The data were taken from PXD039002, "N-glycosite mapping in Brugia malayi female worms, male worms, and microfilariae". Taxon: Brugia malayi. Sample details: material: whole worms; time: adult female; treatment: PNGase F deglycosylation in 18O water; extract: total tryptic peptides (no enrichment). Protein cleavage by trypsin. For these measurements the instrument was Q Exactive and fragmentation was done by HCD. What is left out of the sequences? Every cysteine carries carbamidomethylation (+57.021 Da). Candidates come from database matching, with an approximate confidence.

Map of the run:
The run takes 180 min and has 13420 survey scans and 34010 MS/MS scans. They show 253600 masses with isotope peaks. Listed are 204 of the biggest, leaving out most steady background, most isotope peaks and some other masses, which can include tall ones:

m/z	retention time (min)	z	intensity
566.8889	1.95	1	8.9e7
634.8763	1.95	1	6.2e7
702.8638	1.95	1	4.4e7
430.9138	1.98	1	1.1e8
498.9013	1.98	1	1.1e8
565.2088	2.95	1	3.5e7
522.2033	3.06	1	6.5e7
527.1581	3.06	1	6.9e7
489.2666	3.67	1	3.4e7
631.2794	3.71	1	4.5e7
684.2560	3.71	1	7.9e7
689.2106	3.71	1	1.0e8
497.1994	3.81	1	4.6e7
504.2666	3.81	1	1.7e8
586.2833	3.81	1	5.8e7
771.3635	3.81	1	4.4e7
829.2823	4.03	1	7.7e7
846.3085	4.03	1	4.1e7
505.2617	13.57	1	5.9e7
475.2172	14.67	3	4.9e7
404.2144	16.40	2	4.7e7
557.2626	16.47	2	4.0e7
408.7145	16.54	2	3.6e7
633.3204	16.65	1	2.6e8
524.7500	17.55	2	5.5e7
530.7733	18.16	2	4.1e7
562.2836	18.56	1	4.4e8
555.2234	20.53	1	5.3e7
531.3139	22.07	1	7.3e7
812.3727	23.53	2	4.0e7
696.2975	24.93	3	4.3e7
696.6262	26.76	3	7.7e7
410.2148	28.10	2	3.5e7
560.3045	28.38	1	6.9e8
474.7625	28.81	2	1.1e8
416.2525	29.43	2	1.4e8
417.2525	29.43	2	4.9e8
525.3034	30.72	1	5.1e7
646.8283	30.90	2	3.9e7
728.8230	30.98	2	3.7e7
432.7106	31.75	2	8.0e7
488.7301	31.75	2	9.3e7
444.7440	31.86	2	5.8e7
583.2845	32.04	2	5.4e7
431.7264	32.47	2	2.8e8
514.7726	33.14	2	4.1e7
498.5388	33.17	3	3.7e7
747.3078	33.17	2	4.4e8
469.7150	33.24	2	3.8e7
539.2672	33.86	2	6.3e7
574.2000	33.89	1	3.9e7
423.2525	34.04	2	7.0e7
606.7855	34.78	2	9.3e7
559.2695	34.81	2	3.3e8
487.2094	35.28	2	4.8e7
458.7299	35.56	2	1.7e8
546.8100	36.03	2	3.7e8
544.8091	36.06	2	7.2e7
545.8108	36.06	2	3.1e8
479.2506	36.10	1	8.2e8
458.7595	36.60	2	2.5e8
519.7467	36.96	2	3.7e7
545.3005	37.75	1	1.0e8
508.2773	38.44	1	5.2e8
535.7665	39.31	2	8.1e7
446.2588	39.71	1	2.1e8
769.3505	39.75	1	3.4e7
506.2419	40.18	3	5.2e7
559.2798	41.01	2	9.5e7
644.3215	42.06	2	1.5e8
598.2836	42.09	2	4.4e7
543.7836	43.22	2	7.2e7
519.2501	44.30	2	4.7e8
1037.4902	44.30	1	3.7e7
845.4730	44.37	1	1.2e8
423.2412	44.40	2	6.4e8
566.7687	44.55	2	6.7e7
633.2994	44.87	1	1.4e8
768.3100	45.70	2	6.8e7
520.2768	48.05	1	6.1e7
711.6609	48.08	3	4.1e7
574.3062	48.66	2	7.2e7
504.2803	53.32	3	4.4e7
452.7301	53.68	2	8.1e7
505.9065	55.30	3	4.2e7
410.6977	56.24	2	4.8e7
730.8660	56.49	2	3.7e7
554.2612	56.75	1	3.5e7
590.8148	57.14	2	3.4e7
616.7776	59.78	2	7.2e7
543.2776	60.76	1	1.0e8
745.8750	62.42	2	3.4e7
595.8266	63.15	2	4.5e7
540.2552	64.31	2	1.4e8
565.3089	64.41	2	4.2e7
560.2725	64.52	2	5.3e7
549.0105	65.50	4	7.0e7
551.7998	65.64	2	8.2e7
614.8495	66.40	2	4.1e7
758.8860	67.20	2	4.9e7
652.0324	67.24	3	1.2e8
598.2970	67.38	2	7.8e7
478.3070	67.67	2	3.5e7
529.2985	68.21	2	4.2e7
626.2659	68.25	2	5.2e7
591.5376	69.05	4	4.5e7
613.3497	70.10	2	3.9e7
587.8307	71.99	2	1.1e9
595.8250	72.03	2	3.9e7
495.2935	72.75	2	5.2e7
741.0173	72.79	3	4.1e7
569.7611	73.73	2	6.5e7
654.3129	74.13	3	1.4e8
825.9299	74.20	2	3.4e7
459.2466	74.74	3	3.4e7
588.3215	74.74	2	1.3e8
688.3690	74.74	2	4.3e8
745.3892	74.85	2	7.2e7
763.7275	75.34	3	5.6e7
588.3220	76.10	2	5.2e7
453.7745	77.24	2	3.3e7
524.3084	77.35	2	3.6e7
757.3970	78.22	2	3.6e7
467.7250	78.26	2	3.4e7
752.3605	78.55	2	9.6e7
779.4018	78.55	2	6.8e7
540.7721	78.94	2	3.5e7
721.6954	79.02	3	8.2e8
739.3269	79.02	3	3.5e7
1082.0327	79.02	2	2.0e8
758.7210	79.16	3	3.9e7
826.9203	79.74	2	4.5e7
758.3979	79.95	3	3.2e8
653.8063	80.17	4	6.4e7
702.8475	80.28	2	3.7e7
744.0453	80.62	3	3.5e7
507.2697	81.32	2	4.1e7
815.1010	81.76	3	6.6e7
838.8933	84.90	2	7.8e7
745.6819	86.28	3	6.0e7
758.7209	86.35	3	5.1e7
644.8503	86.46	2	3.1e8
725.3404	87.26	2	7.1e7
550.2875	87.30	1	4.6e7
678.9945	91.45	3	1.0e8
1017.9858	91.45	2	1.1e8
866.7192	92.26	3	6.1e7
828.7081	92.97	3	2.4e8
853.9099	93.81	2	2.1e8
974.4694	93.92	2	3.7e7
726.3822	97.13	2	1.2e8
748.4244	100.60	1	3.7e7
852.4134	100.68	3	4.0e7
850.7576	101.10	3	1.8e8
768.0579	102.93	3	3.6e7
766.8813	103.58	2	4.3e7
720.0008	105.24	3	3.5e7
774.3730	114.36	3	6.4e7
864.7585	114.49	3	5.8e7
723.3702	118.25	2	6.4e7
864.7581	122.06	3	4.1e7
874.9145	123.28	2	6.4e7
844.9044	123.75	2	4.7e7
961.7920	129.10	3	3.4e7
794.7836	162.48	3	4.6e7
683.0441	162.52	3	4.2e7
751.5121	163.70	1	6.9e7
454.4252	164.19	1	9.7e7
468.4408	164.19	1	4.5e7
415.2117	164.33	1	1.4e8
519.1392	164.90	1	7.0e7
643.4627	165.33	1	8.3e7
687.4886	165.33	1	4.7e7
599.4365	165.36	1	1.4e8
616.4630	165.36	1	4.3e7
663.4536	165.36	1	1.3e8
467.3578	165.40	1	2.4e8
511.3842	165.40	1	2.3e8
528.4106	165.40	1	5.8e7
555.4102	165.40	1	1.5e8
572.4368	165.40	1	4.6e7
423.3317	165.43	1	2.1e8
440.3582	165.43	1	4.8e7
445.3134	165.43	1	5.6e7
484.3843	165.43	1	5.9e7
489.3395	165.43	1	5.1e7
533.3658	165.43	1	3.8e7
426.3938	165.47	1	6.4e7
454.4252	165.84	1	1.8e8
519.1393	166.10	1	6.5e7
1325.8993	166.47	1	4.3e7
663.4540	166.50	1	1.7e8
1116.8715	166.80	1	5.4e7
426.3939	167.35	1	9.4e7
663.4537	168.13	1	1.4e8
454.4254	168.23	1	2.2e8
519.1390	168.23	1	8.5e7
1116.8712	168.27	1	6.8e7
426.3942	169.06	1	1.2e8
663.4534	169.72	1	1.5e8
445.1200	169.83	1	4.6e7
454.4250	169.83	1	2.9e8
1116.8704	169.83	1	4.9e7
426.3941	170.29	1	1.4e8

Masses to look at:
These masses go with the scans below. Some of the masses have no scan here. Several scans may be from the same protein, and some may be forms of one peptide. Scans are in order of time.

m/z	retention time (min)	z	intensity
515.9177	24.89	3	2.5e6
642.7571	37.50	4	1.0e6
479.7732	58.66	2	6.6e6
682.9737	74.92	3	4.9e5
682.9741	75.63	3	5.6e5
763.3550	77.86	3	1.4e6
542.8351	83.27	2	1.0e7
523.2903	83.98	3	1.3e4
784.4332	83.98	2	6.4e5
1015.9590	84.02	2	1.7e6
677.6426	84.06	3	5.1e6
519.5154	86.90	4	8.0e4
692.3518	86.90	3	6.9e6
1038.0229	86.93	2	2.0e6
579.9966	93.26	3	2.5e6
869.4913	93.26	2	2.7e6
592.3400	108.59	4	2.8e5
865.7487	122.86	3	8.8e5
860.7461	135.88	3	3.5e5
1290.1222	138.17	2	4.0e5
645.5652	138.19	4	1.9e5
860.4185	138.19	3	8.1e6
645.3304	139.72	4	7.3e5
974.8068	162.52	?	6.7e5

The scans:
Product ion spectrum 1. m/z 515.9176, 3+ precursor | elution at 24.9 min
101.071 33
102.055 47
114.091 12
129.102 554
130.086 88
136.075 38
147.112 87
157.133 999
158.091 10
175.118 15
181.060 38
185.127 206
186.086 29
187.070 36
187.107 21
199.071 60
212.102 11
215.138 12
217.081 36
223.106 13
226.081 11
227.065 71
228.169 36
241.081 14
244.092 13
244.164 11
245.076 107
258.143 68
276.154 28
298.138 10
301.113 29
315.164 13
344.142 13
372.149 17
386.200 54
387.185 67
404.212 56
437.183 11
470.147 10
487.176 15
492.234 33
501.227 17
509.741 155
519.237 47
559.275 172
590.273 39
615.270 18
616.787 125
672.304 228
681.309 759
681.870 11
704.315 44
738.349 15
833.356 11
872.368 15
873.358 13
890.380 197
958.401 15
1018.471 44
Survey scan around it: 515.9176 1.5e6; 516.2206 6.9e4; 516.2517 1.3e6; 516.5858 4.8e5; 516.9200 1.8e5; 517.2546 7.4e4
Ranking:
  AIEDVKGENADQEK: 0.99
From: Heat shock protein 60 (bma-hsp-60, A0A0K0JMP9)
Fragment assignments: {"a2": 157.133, "y12²⁺": 681.309, "y1-H2O": 129.102, "y12-H2O²⁺": 672.304, "b2": 185.127, "y8": 890.380, "y10²⁺": 559.275, "y9²⁺": 509.741, "y11²⁺": 616.787, "int(ED)": 245.076, "y1-NH3": 130.086, "y1": 147.112, "int(ED-H2O)": 227.065, "y2-H2O": 258.143, "y3-NH3": 387.185, "y3": 404.212, "y3-H2O": 386.200, "E immonium": 102.055, "y4": 519.237, "y9": 1018.471, "y6": 704.315, "y5": 590.273, "int(GE)": 187.070, "int(ED-CO)": 217.081, "int(VK)": 228.169, "y13³⁺": 492.234, "Q immonium": 101.071, "int(GEN)": 301.113, "int(NA)": 186.086, "y2": 276.154, "int(GENA)": 372.149, "y4-H2O": 501.227, "y8-H2O": 872.368, "int(EDV)": 344.142, "y8-NH3": 873.358, "int(KGE)": 315.164, "int(EN)": 244.092, "int(EN-H2O)": 226.081, "y8-NH3²⁺": 437.183, "y7": 833.356, "int(NA-CO)": 158.091}

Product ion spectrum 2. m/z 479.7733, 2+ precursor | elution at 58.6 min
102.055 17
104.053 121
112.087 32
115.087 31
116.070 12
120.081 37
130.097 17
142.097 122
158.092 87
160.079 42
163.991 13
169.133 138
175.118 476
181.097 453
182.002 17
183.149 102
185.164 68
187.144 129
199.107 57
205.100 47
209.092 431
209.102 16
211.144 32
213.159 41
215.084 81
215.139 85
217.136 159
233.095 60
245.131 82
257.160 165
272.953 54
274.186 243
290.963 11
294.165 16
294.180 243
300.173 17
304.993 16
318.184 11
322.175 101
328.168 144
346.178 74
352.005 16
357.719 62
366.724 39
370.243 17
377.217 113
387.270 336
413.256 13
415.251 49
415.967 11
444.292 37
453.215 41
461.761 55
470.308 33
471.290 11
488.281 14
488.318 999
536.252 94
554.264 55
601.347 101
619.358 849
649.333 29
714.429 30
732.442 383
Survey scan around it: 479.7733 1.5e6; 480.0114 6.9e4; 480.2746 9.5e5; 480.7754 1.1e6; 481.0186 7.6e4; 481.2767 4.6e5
Ranking:
  EPIMTIVR: 0.99
From: Heat shock protein 60 (bma-hsp-60, A0A0K0JMP9)
Fragment assignments: {"y4": 488.318, "y5": 619.358, "y1": 175.118, "b2-H2O": 209.092, "y6": 732.442, "y3": 387.270, "y2": 274.186, "y2-NH3": 257.160, "int(IM-CO)": 217.136, "int(IMT-H2O)": 328.168, "int(TI-CO)": 187.144, "M immonium": 104.053, "int(PI-CO)": 183.149, "y5-H2O": 601.347, "b3-H2O": 322.175, "y1-NH3": 158.092, "int(TI)": 215.139, "int(IM)": 245.131, "int(MT-H2O)": 215.084, "int(IMT)": 346.178, "int(IV-CO)": 185.164, "y6-H2O²⁺": 357.719, "int(MT)": 233.095, "a2": 199.107, "b5-H2O": 554.264, "y7²⁺": 415.251, "int(MT-CO)": 205.100, "int(IV)": 213.159, "b4-H2O": 453.215, "y6²⁺": 366.724, "y4-H2O": 470.308, "R-NH3 immonium": 112.087, "int(PI)": 211.144, "y6-H2O": 714.429, "y3-NH3": 370.243, "a1": 102.055, "y4-NH3": 471.290}

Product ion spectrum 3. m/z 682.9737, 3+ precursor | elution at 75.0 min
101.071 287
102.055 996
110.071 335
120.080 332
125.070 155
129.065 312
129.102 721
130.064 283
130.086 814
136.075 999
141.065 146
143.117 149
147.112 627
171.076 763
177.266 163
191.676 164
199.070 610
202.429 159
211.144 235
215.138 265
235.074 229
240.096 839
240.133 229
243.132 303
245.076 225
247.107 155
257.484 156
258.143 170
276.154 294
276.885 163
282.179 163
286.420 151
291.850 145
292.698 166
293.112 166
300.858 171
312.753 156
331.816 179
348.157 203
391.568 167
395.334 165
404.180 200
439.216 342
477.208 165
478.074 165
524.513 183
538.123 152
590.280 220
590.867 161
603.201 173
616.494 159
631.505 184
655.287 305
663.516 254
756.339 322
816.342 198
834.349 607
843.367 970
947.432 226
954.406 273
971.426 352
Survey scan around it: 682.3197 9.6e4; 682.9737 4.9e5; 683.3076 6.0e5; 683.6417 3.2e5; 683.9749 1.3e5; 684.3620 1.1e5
Ranking:
  ISM(ox)IEDELEQSTSEYEK: 0.99
From: Heat shock protein 60 (bma-hsp-60, A0A0K0JMP9)
Fragment assignments: {"Y immonium": 136.075, "E immonium": 102.055, "y7": 843.367, "y1-NH3": 130.086, "y1-H2O": 129.102, "y1": 147.112, "b7": 834.349, "y8": 971.426, "y3": 439.216, "y6": 756.339, "y5": 655.287, "y2": 276.154, "Q immonium": 101.071, "y8-NH3": 954.406, "b8": 947.432, "b5": 590.280, "b3": 348.157, "b7-H2O": 816.342, "y2-H2O": 258.143, "y8-H2O²⁺": 477.208}

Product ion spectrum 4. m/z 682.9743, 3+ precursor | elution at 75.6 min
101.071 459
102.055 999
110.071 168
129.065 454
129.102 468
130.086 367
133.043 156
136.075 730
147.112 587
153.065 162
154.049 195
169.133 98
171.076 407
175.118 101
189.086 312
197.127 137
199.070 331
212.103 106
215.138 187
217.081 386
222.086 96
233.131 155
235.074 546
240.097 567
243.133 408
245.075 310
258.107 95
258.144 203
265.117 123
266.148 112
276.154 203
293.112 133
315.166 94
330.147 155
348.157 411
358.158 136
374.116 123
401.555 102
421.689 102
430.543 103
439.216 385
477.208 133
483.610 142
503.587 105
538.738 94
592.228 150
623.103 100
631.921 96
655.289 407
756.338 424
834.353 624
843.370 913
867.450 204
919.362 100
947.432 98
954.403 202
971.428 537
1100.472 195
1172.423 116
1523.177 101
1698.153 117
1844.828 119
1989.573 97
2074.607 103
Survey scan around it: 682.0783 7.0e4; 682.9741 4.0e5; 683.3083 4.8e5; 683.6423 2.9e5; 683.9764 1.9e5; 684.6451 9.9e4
The same precursor as scan 3. Recurring here: scan 3's b8, y1, y2, y3, y5, y6, y7 and y8.
Ranking:
  ISM(ox)IEDELEQSTSEYEK: 0.99
From: Heat shock protein 60 (bma-hsp-60, A0A0K0JMP9)
Fragment assignments: {"E immonium": 102.055, "y7": 843.370, "Y immonium": 136.075, "b7": 834.353, "y1": 147.112, "y8": 971.428, "y1-H2O": 129.102, "Q immonium": 101.071, "y6": 756.338, "b3": 348.157, "y5": 655.289, "y3": 439.216, "y1-NH3": 130.086, "y2-H2O": 258.144, "y2": 276.154, "y8-NH3": 954.403, "y9": 1100.472, "b3-H2O": 330.147, "int(IED)": 358.158, "y8-H2O²⁺": 477.208, "int(EDE)": 374.116, "b8": 947.432}

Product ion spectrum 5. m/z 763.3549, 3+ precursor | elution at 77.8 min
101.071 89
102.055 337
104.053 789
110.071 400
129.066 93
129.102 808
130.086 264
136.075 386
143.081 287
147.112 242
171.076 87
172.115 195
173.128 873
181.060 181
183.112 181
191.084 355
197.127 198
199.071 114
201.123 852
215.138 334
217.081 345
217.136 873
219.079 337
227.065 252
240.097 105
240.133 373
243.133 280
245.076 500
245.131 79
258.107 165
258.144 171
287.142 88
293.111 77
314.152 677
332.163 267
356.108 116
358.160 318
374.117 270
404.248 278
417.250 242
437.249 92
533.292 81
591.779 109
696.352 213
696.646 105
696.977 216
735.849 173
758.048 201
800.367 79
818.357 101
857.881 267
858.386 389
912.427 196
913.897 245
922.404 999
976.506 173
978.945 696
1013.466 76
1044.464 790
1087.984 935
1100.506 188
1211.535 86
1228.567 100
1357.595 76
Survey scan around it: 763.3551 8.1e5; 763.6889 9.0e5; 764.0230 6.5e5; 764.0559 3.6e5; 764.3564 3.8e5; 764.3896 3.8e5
Ranking:
  ISMIEDELEQSTSEYEKEK: 0.99
From: Heat shock protein 60 (bma-hsp-60, A0A0K0JMP9)
Fragment assignments: {"y15²⁺": 922.404, "y18²⁺": 1087.984, "a2": 173.128, "int(MI-CO)": 217.136, "b2": 201.123, "y1-H2O": 129.102, "y17²⁺": 1044.464, "M immonium": 104.053, "y16²⁺": 978.945, "b3-H2O": 314.152, "int(ED)": 245.076, "y14²⁺ M+1": 858.386, "Y immonium": 136.075, "int(SM-CO)": 191.084, "int(SE)": 217.081, "int(SM)": 219.079, "E immonium": 102.055, "int(IE-CO)": 215.138, "int(IED)": 358.160, "int(IE)": 243.133, "y3": 404.248, "int(EDE)": 374.117, "b3": 332.163, "y14²⁺": 857.881, "y1-NH3": 130.086, "int(ED-H2O)": 227.065, "y15-NH3²⁺": 913.897, "y1": 147.112, "y17³⁺ M+1": 696.977, "y5": 696.352, "y7": 912.427, "y9": 1100.506, "b2-H2O": 183.112, "y12²⁺": 735.849, "y2-H2O": 258.144, "int(EQ)": 258.107, "int(EDE-H2O)": 356.108, "int(SE-H2O)": 199.071, "int(EQ-H2O)": 240.097, "y17³⁺": 696.646, "b7": 818.357, "y10": 1228.567, "Q immonium": 101.071, "y10-NH3": 1211.535, "y4": 533.292, "int(MI)": 245.131, "y13²⁺": 800.367, "int(EY)": 293.111, "y8": 1013.466, "y11": 1357.595}

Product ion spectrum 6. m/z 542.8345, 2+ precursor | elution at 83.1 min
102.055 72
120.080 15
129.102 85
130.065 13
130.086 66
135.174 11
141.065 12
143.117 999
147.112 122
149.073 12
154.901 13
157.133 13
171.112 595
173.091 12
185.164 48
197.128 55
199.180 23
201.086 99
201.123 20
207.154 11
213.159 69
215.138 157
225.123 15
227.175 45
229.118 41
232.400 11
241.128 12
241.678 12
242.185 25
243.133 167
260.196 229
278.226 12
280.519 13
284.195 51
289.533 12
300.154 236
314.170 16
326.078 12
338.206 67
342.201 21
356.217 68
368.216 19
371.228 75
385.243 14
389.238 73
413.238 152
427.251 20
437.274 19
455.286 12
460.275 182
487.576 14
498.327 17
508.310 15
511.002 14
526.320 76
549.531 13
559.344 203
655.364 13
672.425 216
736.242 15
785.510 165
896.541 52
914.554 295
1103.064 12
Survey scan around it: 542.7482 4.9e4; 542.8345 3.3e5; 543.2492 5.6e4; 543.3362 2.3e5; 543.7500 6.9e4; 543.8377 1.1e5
Ranking:
  AVELLVAELK: 0.99
From: Heat shock protein 60 (bma-hsp-60, A0A0K0JMP9)
Fragment assignments: {"a2": 143.117, "b2": 171.112, "y8": 914.554, "b3": 300.154, "y2": 260.196, "y6": 672.425, "y5": 559.344, "y4": 460.275, "int(EL)": 243.133, "y7": 785.510, "int(EL-CO)": 215.138, "b4": 413.238, "y1": 147.112, "int(AE)": 201.086, "y1-H2O": 129.102, "b5": 526.320, "y3-H2O": 371.228, "y3": 389.238, "E immonium": 102.055, "int(LV)": 213.159, "int(ELL)": 356.217, "int(ELL-H2O)": 338.206, "y1-NH3": 130.086, "y8-H2O": 896.541, "int(LVA)": 284.195, "int(LV-CO)": 185.164, "int(LL)": 227.175, "int(VE)": 229.118, "y2-H2O": 242.185, "int(LL-CO)": 199.180, "int(VEL)": 342.201, "int(VE-CO)": 201.123, "a5": 498.327, "int(AEL)": 314.170, "b5-H2O": 508.310, "int(EL-H2O)": 225.123, "a4": 385.243, "int(VELL)": 455.286, "int(AE-CO)": 173.091}

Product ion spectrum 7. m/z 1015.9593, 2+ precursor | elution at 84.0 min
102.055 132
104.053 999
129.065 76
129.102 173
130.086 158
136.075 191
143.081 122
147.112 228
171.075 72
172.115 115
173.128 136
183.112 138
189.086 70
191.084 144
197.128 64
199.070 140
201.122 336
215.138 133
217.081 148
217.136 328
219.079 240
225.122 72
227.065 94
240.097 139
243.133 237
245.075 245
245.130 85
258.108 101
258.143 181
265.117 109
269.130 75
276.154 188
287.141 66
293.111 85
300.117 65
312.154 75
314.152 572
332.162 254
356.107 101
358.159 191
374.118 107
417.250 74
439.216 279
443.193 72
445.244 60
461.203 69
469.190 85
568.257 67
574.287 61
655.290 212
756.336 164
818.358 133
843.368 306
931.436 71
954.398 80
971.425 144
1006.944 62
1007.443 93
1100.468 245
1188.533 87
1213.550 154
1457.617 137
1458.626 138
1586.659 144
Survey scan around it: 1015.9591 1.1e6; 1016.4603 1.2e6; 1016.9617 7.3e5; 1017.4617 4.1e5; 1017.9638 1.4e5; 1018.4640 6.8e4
Against scan 3, the neutral mass is about 16.00 Da lighter. Recurring here: scan 3's y1, y2, y3, y5, y6, y7 and y8. Shifted by that mass: scan 3's b3 to 332.162, b5 to 574.287, b7 to 818.358, b8 to 931.436.
Ranking:
  ISMIEDELEQSTSEYEK: 0.99
From: Heat shock protein 60 (bma-hsp-60, A0A0K0JMP9)
Fragment assignments: {"M immonium": 104.053, "b3-H2O": 314.152, "b2": 201.122, "int(MI-CO)": 217.136, "y7": 843.368, "y3": 439.216, "b3": 332.162, "int(ED)": 245.075, "y9": 1100.468, "int(SM)": 219.079, "int(IE)": 243.133, "y1": 147.112, "y5": 655.290, "Y immonium": 136.075, "int(IED)": 358.159, "y2": 276.154, "y2-H2O": 258.143, "y1-H2O": 129.102, "y6": 756.336, "y1-NH3": 130.086, "y10": 1213.550, "int(SE)": 217.081, "y13": 1586.659, "int(SM-CO)": 191.084, "y8": 971.425, "int(SE-H2O)": 199.070, "int(EQ-H2O)": 240.097, "b2-H2O": 183.112, "y12 M+1": 1458.626, "y12": 1457.617, "a2": 173.128, "b7": 818.358, "int(IE-CO)": 215.138, "E immonium": 102.055, "int(EY-CO)": 265.117, "int(EDE)": 374.118, "int(EDE-H2O)": 356.107, "int(EQ)": 258.108, "int(ED-H2O)": 227.065, "parent-NH3²⁺": 1007.443, "b10": 1188.533, "int(MI)": 245.130, "int(EY)": 293.111, "y8-NH3": 954.398, "a4": 417.250, "int(IE-H2O)": 225.122, "int(ST-H2O)": 171.075, "b8": 931.436, "int(ST)": 189.086, "int(SMIE)": 461.203, "y4": 568.257, "parent-H2O²⁺": 1006.944, "b5": 574.287, "b4": 445.244}

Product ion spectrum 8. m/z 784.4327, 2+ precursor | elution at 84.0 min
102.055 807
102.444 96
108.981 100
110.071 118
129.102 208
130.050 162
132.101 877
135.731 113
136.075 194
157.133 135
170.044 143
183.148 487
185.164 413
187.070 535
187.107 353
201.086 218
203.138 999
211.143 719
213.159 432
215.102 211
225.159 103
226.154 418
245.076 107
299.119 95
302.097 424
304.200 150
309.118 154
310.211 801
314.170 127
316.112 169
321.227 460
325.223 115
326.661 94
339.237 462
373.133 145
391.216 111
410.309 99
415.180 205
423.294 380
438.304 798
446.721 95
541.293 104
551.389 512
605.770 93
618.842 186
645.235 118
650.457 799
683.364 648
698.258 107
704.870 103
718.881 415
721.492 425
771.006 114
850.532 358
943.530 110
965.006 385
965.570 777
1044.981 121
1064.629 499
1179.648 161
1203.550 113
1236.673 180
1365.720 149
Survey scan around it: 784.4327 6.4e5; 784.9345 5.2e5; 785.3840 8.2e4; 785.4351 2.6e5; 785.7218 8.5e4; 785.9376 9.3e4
Ranking:
  KPIVIVAEDVDGEAL: 0.99
From: Heat shock protein 60 (bma-hsp-60, A0A0K0JMP9)
Fragment assignments: {"y2": 203.138, "y1": 132.101, "E immonium": 102.055, "int(PIV)": 310.211, "b6": 650.457, "b4": 438.304, "b9": 965.570, "int(PI)": 211.143, "b13²⁺": 683.364, "int(GE)": 187.070, "b5": 551.389, "b10": 1064.629, "int(PI-CO)": 183.148, "b3": 339.237, "b3-H2O": 321.227, "int(IV)": 213.159, "b7": 721.492, "int(DGE)": 302.097, "b2": 226.154, "b14²⁺": 718.881, "int(IV-CO)": 185.164, "int(PIVI)": 423.294, "b8": 850.532, "int(DV-CO)": 187.107, "int(AE)": 201.086, "int(DV)": 215.102, "int(VAED)": 415.180, "b12²⁺": 618.842, "b12": 1236.673, "int(AED)": 316.112, "b11": 1179.648, "b13": 1365.720, "int(DGEA)": 373.133, "y3-H2O": 314.170, "int(ED)": 245.076, "a4": 410.309}

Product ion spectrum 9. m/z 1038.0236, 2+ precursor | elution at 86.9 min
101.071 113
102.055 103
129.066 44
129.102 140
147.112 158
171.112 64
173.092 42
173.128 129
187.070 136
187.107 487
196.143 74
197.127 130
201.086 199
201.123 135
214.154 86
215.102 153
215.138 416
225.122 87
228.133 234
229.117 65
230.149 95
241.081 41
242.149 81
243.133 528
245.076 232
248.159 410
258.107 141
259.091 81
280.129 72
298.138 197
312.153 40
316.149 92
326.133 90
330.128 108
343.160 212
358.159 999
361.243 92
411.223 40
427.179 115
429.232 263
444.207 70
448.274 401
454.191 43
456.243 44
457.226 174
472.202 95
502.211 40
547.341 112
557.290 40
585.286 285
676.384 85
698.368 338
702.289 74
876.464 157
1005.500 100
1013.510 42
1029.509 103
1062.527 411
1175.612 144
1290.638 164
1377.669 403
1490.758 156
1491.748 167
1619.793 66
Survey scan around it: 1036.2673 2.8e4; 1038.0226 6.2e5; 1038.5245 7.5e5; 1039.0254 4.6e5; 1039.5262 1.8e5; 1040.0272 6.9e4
Ranking:
  IEDVQISDLGEAEEVSITK: 0.99
From: Heat shock protein 60 (bma-hsp-60, A0A0K0JMP9)
Fragment assignments: {"b3": 358.159, "b2": 243.133, "int(VS)": 187.107, "a2": 215.138, "y10": 1062.527, "y2": 248.159, "y13": 1377.669, "y4": 448.274, "b6": 698.368, "b5": 585.286, "a4": 429.232, "int(VQ)": 228.133, "int(ED)": 245.076, "int(DVQ)": 343.160, "int(EA)": 201.086, "int(ISD-H2O)": 298.138, "b4": 457.226, "y12": 1290.638, "y1": 147.112, "y8": 876.464, "y14": 1490.758, "int(DV)": 215.102, "y11": 1175.612, "int(GEA)": 258.107, "y1-H2O": 129.102, "int(GE)": 187.070, "int(IS)": 201.123, "int(IS-CO)": 173.128, "Q immonium": 101.071, "y5": 547.341, "int(EAE)": 330.128, "parent-NH3²⁺": 1029.509, "E immonium": 102.055, "y9": 1005.500, "y2-H2O": 230.149, "int(EDVQ)": 472.202, "int(ISD)": 316.149, "y3": 361.243, "b2-H2O": 225.122, "int(QI-CO)": 214.154, "y6": 676.384, "int(EE)": 259.091, "int(QI)": 242.149, "int(QISD)": 444.207, "int(DL)": 229.117, "int(LG)": 171.112, "int(DVQI)": 456.243, "b9": 1013.510, "int(EA-CO)": 173.092, "int(EE-H2O)": 241.081, "a5": 557.290}

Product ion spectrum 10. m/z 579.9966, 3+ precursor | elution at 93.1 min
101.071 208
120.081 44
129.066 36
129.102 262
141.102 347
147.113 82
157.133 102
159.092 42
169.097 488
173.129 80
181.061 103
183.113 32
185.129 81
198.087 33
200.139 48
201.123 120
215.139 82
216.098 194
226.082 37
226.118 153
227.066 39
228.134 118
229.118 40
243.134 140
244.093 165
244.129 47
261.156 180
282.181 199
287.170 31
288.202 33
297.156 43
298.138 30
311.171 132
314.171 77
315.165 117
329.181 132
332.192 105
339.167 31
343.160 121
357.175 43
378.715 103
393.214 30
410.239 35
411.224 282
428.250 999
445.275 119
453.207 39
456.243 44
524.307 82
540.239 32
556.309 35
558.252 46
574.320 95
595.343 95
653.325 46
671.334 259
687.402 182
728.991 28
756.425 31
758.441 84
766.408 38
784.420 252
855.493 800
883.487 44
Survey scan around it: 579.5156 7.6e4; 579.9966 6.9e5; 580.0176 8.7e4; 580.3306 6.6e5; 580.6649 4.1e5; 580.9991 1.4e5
Ranking:
  ISQVQDIVPALELANK: 0.99
From: Heat shock protein 60 (bma-hsp-60, A0A0K0JMP9)
Fragment assignments: {"b4": 428.250, "y8": 855.493, "int(PA)": 169.097, "int(PA-CO)": 141.102, "b4-NH3": 411.224, "y1-H2O": 129.102, "b6": 671.334, "b7": 784.420, "Q immonium": 101.071, "int(PAL)": 282.181, "int(SQ)": 216.098, "y6": 687.402, "y2": 261.156, "int(QD)": 244.093, "int(LE)": 243.134, "b3-H2O": 311.171, "b3": 329.181, "int(VQD)": 343.160, "b2": 201.123, "y4": 445.275, "int(QV)": 228.134, "y3-NH3": 315.165, "y3": 332.192, "int(AL-CO)": 157.133, "y5": 574.320, "int(PALELA)": 595.343, "y7": 758.441, "y1": 147.113, "int(PALEL)": 524.307, "int(LE-CO)": 215.139, "int(AL)": 185.129, "a2": 173.129, "int(ALE)": 314.171, "int(QV-CO)": 200.139, "y2-NH3": 244.129, "b6-H2O": 653.325, "int(VQDI)": 456.243, "b8": 883.487, "int(QDI)": 357.175, "int(DI)": 229.118, "b7-H2O": 766.408, "b4-H2O": 410.239, "b5": 556.309, "int(SQ-H2O)": 198.087, "b2-H2O": 183.113, "a7": 756.425}

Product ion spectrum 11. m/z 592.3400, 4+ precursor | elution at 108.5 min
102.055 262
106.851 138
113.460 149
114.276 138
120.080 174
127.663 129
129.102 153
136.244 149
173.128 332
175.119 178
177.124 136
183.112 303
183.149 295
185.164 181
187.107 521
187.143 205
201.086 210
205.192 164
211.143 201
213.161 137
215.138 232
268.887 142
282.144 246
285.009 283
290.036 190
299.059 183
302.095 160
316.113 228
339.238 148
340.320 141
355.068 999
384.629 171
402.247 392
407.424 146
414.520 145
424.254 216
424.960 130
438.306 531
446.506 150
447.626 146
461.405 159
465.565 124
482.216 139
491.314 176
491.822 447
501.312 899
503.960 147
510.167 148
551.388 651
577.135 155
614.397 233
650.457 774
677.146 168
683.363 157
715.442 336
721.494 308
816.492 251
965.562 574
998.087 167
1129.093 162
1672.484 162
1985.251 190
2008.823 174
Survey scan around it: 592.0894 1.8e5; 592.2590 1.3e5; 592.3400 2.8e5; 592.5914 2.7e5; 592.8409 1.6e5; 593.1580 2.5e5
Ranking:
  KPIVIVAEDVDGEALTTLVLNR via the M+1 peak: 0.99
From: Heat shock protein 60 (bma-hsp-60, A0A0K0JMP9)
Fragment assignments: {"y4": 501.312, "b6": 650.457, "b5": 551.388, "b9": 965.562, "b4": 438.306, "y3": 402.247, "y6": 715.442, "b7": 721.494, "E immonium": 102.055, "y7": 816.492, "y5": 614.397, "int(AED)": 316.113, "b4-NH3²⁺": 211.143, "y1": 175.119, "int(DGE)": 302.095, "b13²⁺": 683.363, "b3": 339.238}

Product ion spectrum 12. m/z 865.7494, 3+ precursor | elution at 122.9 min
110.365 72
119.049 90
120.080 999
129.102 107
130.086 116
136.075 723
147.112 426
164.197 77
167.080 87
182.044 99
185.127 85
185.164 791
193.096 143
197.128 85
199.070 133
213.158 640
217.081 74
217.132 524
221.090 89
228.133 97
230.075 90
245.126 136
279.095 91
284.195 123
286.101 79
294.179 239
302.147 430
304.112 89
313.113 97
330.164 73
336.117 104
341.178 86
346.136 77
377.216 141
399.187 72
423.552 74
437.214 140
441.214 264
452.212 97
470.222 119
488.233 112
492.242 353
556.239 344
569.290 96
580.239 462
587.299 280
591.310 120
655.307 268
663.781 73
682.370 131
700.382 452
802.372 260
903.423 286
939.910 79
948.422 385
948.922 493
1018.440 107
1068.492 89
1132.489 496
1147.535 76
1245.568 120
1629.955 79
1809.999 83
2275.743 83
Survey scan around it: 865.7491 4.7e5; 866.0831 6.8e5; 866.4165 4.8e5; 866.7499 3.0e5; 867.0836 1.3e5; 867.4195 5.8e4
Ranking:
  VLASSELPFGYDALNDTFVDM(ox)FK: 0.99
From: Heat shock protein 60 (bma-hsp-60, A0A0K0JMP9)
Fragment assignments: {"F immonium": 120.080, "a2": 185.164, "Y immonium": 136.075, "b2": 213.158, "int(PF-CO)": 217.132, "y9": 1132.489, "y16²⁺ M+1": 948.922, "int(PFGYD)": 580.239, "b7": 700.382, "int(PFG)": 302.147, "y1": 147.112, "y16²⁺": 948.422, "y4-CH4SO": 492.242, "y4": 556.239, "y7": 903.423, "b6": 587.299, "y5": 655.307, "y3": 441.214, "y6": 802.372, "y2": 294.179, "int(GY-CO)": 193.096, "y3-CH4SO": 377.216, "int(PF)": 245.126, "int(SE-H2O)": 199.070, "b7-H2O": 682.370, "b3": 284.195, "y5-CH4SO": 591.310, "y10": 1245.568, "y1-NH3": 130.086, "y8": 1018.440, "y1-H2O": 129.102, "int(GYD)": 336.117, "int(LN)": 228.133, "y7²⁺": 452.212, "b6-H2O": 569.290, "int(YD)": 279.095, "int(ND)": 230.075, "int(GY)": 221.090, "y9-CH4SO": 1068.492, "int(SSE)": 304.112, "int(LA)": 185.127, "y16-NH3²⁺": 939.910, "int(SSE-H2O)": 286.101, "int(SE)": 217.081, "int(SEL)": 330.164}

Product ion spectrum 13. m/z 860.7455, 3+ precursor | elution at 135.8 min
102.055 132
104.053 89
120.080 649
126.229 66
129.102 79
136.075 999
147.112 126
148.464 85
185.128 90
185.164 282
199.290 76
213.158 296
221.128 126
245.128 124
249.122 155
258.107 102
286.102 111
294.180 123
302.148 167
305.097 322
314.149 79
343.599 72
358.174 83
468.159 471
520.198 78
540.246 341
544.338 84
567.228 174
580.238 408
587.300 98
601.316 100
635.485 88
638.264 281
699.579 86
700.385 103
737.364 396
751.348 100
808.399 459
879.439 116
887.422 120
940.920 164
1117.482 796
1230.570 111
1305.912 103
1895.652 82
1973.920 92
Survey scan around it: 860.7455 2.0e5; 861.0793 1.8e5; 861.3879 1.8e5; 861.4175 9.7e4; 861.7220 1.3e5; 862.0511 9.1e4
Against scan 12, this peptide measures about 15.01 Da lighter. Recurring here: that scan's b2, b6, b7, y1 and y2. Moved by the same mass, divided by the ion's charge: that scan's y9 to 1117.482, y10 to 1230.570, y16²⁺ to 940.920.
Ranking:
  VLASSELPFGYDALN(deam)DTFVDMFK: 0.85
From: Heat shock protein 60 (bma-hsp-60, A0A0K0JMP9)
Fragment assignments: {"Y immonium": 136.075, "y9": 1117.482, "F immonium": 120.080, "int(PFGYD)": 580.238, "y4": 540.246, "b2": 213.158, "a2": 185.164, "int(PFG)": 302.148, "y16²⁺": 940.920, "int(TF)": 249.122, "E immonium": 102.055, "y1": 147.112, "int(TF-CO)": 221.128, "int(PF)": 245.128, "y2": 294.180, "y7": 887.422, "y10": 1230.570, "b7": 700.385, "b6": 587.300, "int(LA)": 185.128, "M immonium": 104.053, "y1-H2O": 129.102}

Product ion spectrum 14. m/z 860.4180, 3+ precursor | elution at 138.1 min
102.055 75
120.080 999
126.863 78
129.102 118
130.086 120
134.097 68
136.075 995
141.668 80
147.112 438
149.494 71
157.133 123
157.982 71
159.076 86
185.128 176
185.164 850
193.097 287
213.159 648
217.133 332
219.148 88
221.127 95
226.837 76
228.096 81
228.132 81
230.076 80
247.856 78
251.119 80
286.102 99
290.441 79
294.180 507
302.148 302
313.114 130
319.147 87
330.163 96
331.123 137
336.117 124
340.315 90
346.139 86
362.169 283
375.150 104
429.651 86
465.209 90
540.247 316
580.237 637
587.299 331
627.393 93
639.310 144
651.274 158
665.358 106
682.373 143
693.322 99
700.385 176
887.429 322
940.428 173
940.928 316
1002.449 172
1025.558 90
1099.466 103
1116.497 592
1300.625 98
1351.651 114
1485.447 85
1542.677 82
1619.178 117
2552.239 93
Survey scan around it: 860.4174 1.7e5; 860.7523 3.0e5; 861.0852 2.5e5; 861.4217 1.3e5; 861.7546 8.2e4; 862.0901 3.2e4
Relative to scan 13, the neutral mass is about 0.98 Da lighter. The peaks in common include that scan's b2, b6, b7, y1, y2, y4 and y7. Shifted by that mass, divided by the ion's charge: that scan's y9 to 1116.497, y16²⁺ to 940.428.
Ranking:
  VLASSELPFGYDALNDTFVDMFK: 0.99
From: Heat shock protein 60 (bma-hsp-60, A0A0K0JMP9)
Fragment assignments: {"F immonium": 120.080, "Y immonium": 136.075, "a2": 185.164, "b2": 213.159, "int(PFGYD)": 580.237, "y9": 1116.497, "y2": 294.180, "y1": 147.112, "b6": 587.299, "y7": 887.429, "y4": 540.247, "y16²⁺ M+1": 940.928, "int(PFG)": 302.148, "int(FVD)": 362.169, "int(LA)": 185.128, "b7": 700.385, "y16²⁺": 940.428, "y8": 1002.449, "int(PFGYDA)": 651.274, "y5": 639.310, "b7-H2O": 682.373, "int(NDT)": 331.123, "int(NDT-H2O)": 313.114, "int(GYD)": 336.117, "int(LA-CO)": 157.133, "y1-NH3": 130.086, "y1-H2O": 129.102, "int(ASSE)": 375.150, "y9-NH3": 1099.466, "y11": 1300.625, "int(SEL)": 330.163, "int(PFGY)": 465.209, "int(AS)": 159.076, "int(VDM)": 346.139, "int(LN)": 228.132, "int(ND)": 230.076, "E immonium": 102.055}

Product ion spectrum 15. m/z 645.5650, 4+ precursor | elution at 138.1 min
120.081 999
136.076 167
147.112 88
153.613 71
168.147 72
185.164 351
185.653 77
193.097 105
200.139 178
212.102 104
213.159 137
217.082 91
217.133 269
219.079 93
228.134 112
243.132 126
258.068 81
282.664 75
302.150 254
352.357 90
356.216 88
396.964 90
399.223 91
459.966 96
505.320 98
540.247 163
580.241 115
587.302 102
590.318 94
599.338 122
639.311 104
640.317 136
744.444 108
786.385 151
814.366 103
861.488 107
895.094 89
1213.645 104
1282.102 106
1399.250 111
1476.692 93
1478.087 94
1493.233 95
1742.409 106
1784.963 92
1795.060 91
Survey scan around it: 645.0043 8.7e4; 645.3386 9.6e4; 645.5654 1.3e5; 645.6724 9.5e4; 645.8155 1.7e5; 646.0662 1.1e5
The same neutral mass as scan 14, at another charge and at about the same time. Recurring here: scan 14's b2, b6, y1, y4 and y5.
Ranking:
  VLASSELPFGYDALNDTFVDMFK: 0.90
From: Heat shock protein 60 (bma-hsp-60, A0A0K0JMP9)
Fragment assignments: {"F immonium": 120.081, "a2": 185.164, "int(PFG)": 302.150, "Y immonium": 136.076, "y4": 540.247, "y6": 786.385, "b2": 213.159, "int(PFGYD)": 580.241, "y5": 639.311, "b6": 587.302, "y1": 147.112}

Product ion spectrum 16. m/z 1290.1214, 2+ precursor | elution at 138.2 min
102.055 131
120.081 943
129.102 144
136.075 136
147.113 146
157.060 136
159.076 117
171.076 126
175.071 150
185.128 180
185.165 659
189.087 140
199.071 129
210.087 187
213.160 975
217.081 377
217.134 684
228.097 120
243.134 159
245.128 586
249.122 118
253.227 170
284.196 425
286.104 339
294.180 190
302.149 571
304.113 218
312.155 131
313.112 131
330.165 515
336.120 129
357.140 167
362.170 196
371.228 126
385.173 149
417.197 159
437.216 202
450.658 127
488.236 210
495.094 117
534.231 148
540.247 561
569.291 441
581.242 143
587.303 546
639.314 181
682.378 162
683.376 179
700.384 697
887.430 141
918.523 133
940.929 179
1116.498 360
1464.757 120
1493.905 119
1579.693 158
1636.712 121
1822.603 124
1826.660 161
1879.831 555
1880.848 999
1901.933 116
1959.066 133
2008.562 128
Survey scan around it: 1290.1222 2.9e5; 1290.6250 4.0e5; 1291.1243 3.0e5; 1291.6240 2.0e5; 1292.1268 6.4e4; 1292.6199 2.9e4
Same neutral mass as scan 15, at another charge and at about the same time. The peaks in common include that scan's b2, b6, y1, y4 and y5.
Ranking:
  VLASSELPFGYDALNDTFVDMFK: 0.99
From: Heat shock protein 60 (bma-hsp-60, A0A0K0JMP9)
Fragment assignments: {"b2": 213.160, "F immonium": 120.081, "b7": 700.384, "int(PF-CO)": 217.134, "a2": 185.165, "int(PF)": 245.128, "int(PFG)": 302.149, "y4": 540.247, "b6": 587.303, "int(SEL)": 330.165, "b6-H2O": 569.291, "b3": 284.196, "int(SE)": 217.081, "y9": 1116.498, "int(SSE-H2O)": 286.104, "int(SSE)": 304.113, "int(FVD)": 362.170, "y2": 294.180, "y5": 639.314, "int(LA)": 185.128, "b7-H2O": 682.378, "int(EL)": 243.134, "int(SSEL)": 417.197, "int(SS)": 175.071, "y1": 147.113, "y1-H2O": 129.102, "y7": 887.430, "int(SE-CO)": 189.087, "Y immonium": 136.075, "int(SS-H2O)": 157.060, "int(SEL-H2O)": 312.155, "E immonium": 102.055, "int(SE-H2O)": 199.071, "int(GYD)": 336.120, "b4": 371.228, "int(TF)": 249.122, "int(AS)": 159.076}

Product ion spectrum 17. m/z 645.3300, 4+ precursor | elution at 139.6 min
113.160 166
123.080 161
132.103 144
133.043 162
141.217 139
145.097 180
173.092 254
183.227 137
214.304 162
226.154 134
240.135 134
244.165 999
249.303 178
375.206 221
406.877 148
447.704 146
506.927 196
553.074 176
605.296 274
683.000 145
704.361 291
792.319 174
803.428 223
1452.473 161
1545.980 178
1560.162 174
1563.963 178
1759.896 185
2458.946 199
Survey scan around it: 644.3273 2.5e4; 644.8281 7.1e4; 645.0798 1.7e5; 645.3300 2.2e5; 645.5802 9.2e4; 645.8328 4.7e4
Ranking:
  TALQDAAGVASLLATTECVVTEMPK via the M+2 peak: 0.90
From: Heat shock protein 60 (bma-hsp-60, A0A0K0JMP9)
Fragment assignments: {"y2": 244.165, "y6": 704.361, "y5": 605.296, "b2": 173.092, "y7": 803.428, "y3": 375.206, "a2": 145.097, "C(cam) immonium": 133.043, "y2-H2O": 226.154}

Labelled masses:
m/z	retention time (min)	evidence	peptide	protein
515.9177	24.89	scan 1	AIEDVKGENADQEK	bma-hsp-60
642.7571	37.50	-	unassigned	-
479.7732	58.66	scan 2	EPIMTIVR	bma-hsp-60
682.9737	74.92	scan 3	ISM(ox)IEDELEQSTSEYEK	bma-hsp-60
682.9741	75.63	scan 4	ISM(ox)IEDELEQSTSEYEK	bma-hsp-60
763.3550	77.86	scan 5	ISMIEDELEQSTSEYEKEK	bma-hsp-60
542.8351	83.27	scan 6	AVELLVAELK	bma-hsp-60
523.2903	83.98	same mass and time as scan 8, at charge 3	KPIVIVAEDVDGEAL	bma-hsp-60
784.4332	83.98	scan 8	KPIVIVAEDVDGEAL	bma-hsp-60
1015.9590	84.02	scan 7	ISMIEDELEQSTSEYEK	bma-hsp-60
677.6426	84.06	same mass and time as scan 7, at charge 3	ISMIEDELEQSTSEYEK	bma-hsp-60
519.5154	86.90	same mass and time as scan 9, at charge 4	IEDVQISDLGEAEEVSITK	bma-hsp-60
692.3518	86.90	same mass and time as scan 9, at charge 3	IEDVQISDLGEAEEVSITK	bma-hsp-60
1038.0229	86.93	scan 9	IEDVQISDLGEAEEVSITK	bma-hsp-60
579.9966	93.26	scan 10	ISQVQDIVPALELANK	bma-hsp-60
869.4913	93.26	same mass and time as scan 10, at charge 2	ISQVQDIVPALELANK	bma-hsp-60
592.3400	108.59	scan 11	KPIVIVAEDVDGEALTTLVLNR via the M+1 peak	bma-hsp-60
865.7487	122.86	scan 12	VLASSELPFGYDALNDTFVDM(ox)FK	bma-hsp-60
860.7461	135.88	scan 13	VLASSELPFGYDALN(deam)DTFVDMFK	bma-hsp-60
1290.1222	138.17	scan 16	VLASSELPFGYDALNDTFVDMFK	bma-hsp-60
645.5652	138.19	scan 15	VLASSELPFGYDALNDTFVDMFK	bma-hsp-60
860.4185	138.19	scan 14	VLASSELPFGYDALNDTFVDMFK	bma-hsp-60
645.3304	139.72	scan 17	TALQDAAGVASLLATTECVVTEMPK via the M+2 peak	bma-hsp-60
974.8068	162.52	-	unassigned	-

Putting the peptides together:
- Scans 1, 2, 3, 4, 5, 6, 7, 8, 9, 10, 11, 12, 13, 14, 15, 16 and 17: 11 peptides of Heat shock protein 60 (bma-hsp-60, A0A0K0JMP9). These scans cover residues 145-154, 249-264, 267-288, 332-350, 369-387, 448-461, 472-479, 492-514 and 526-550 of its 574 residues.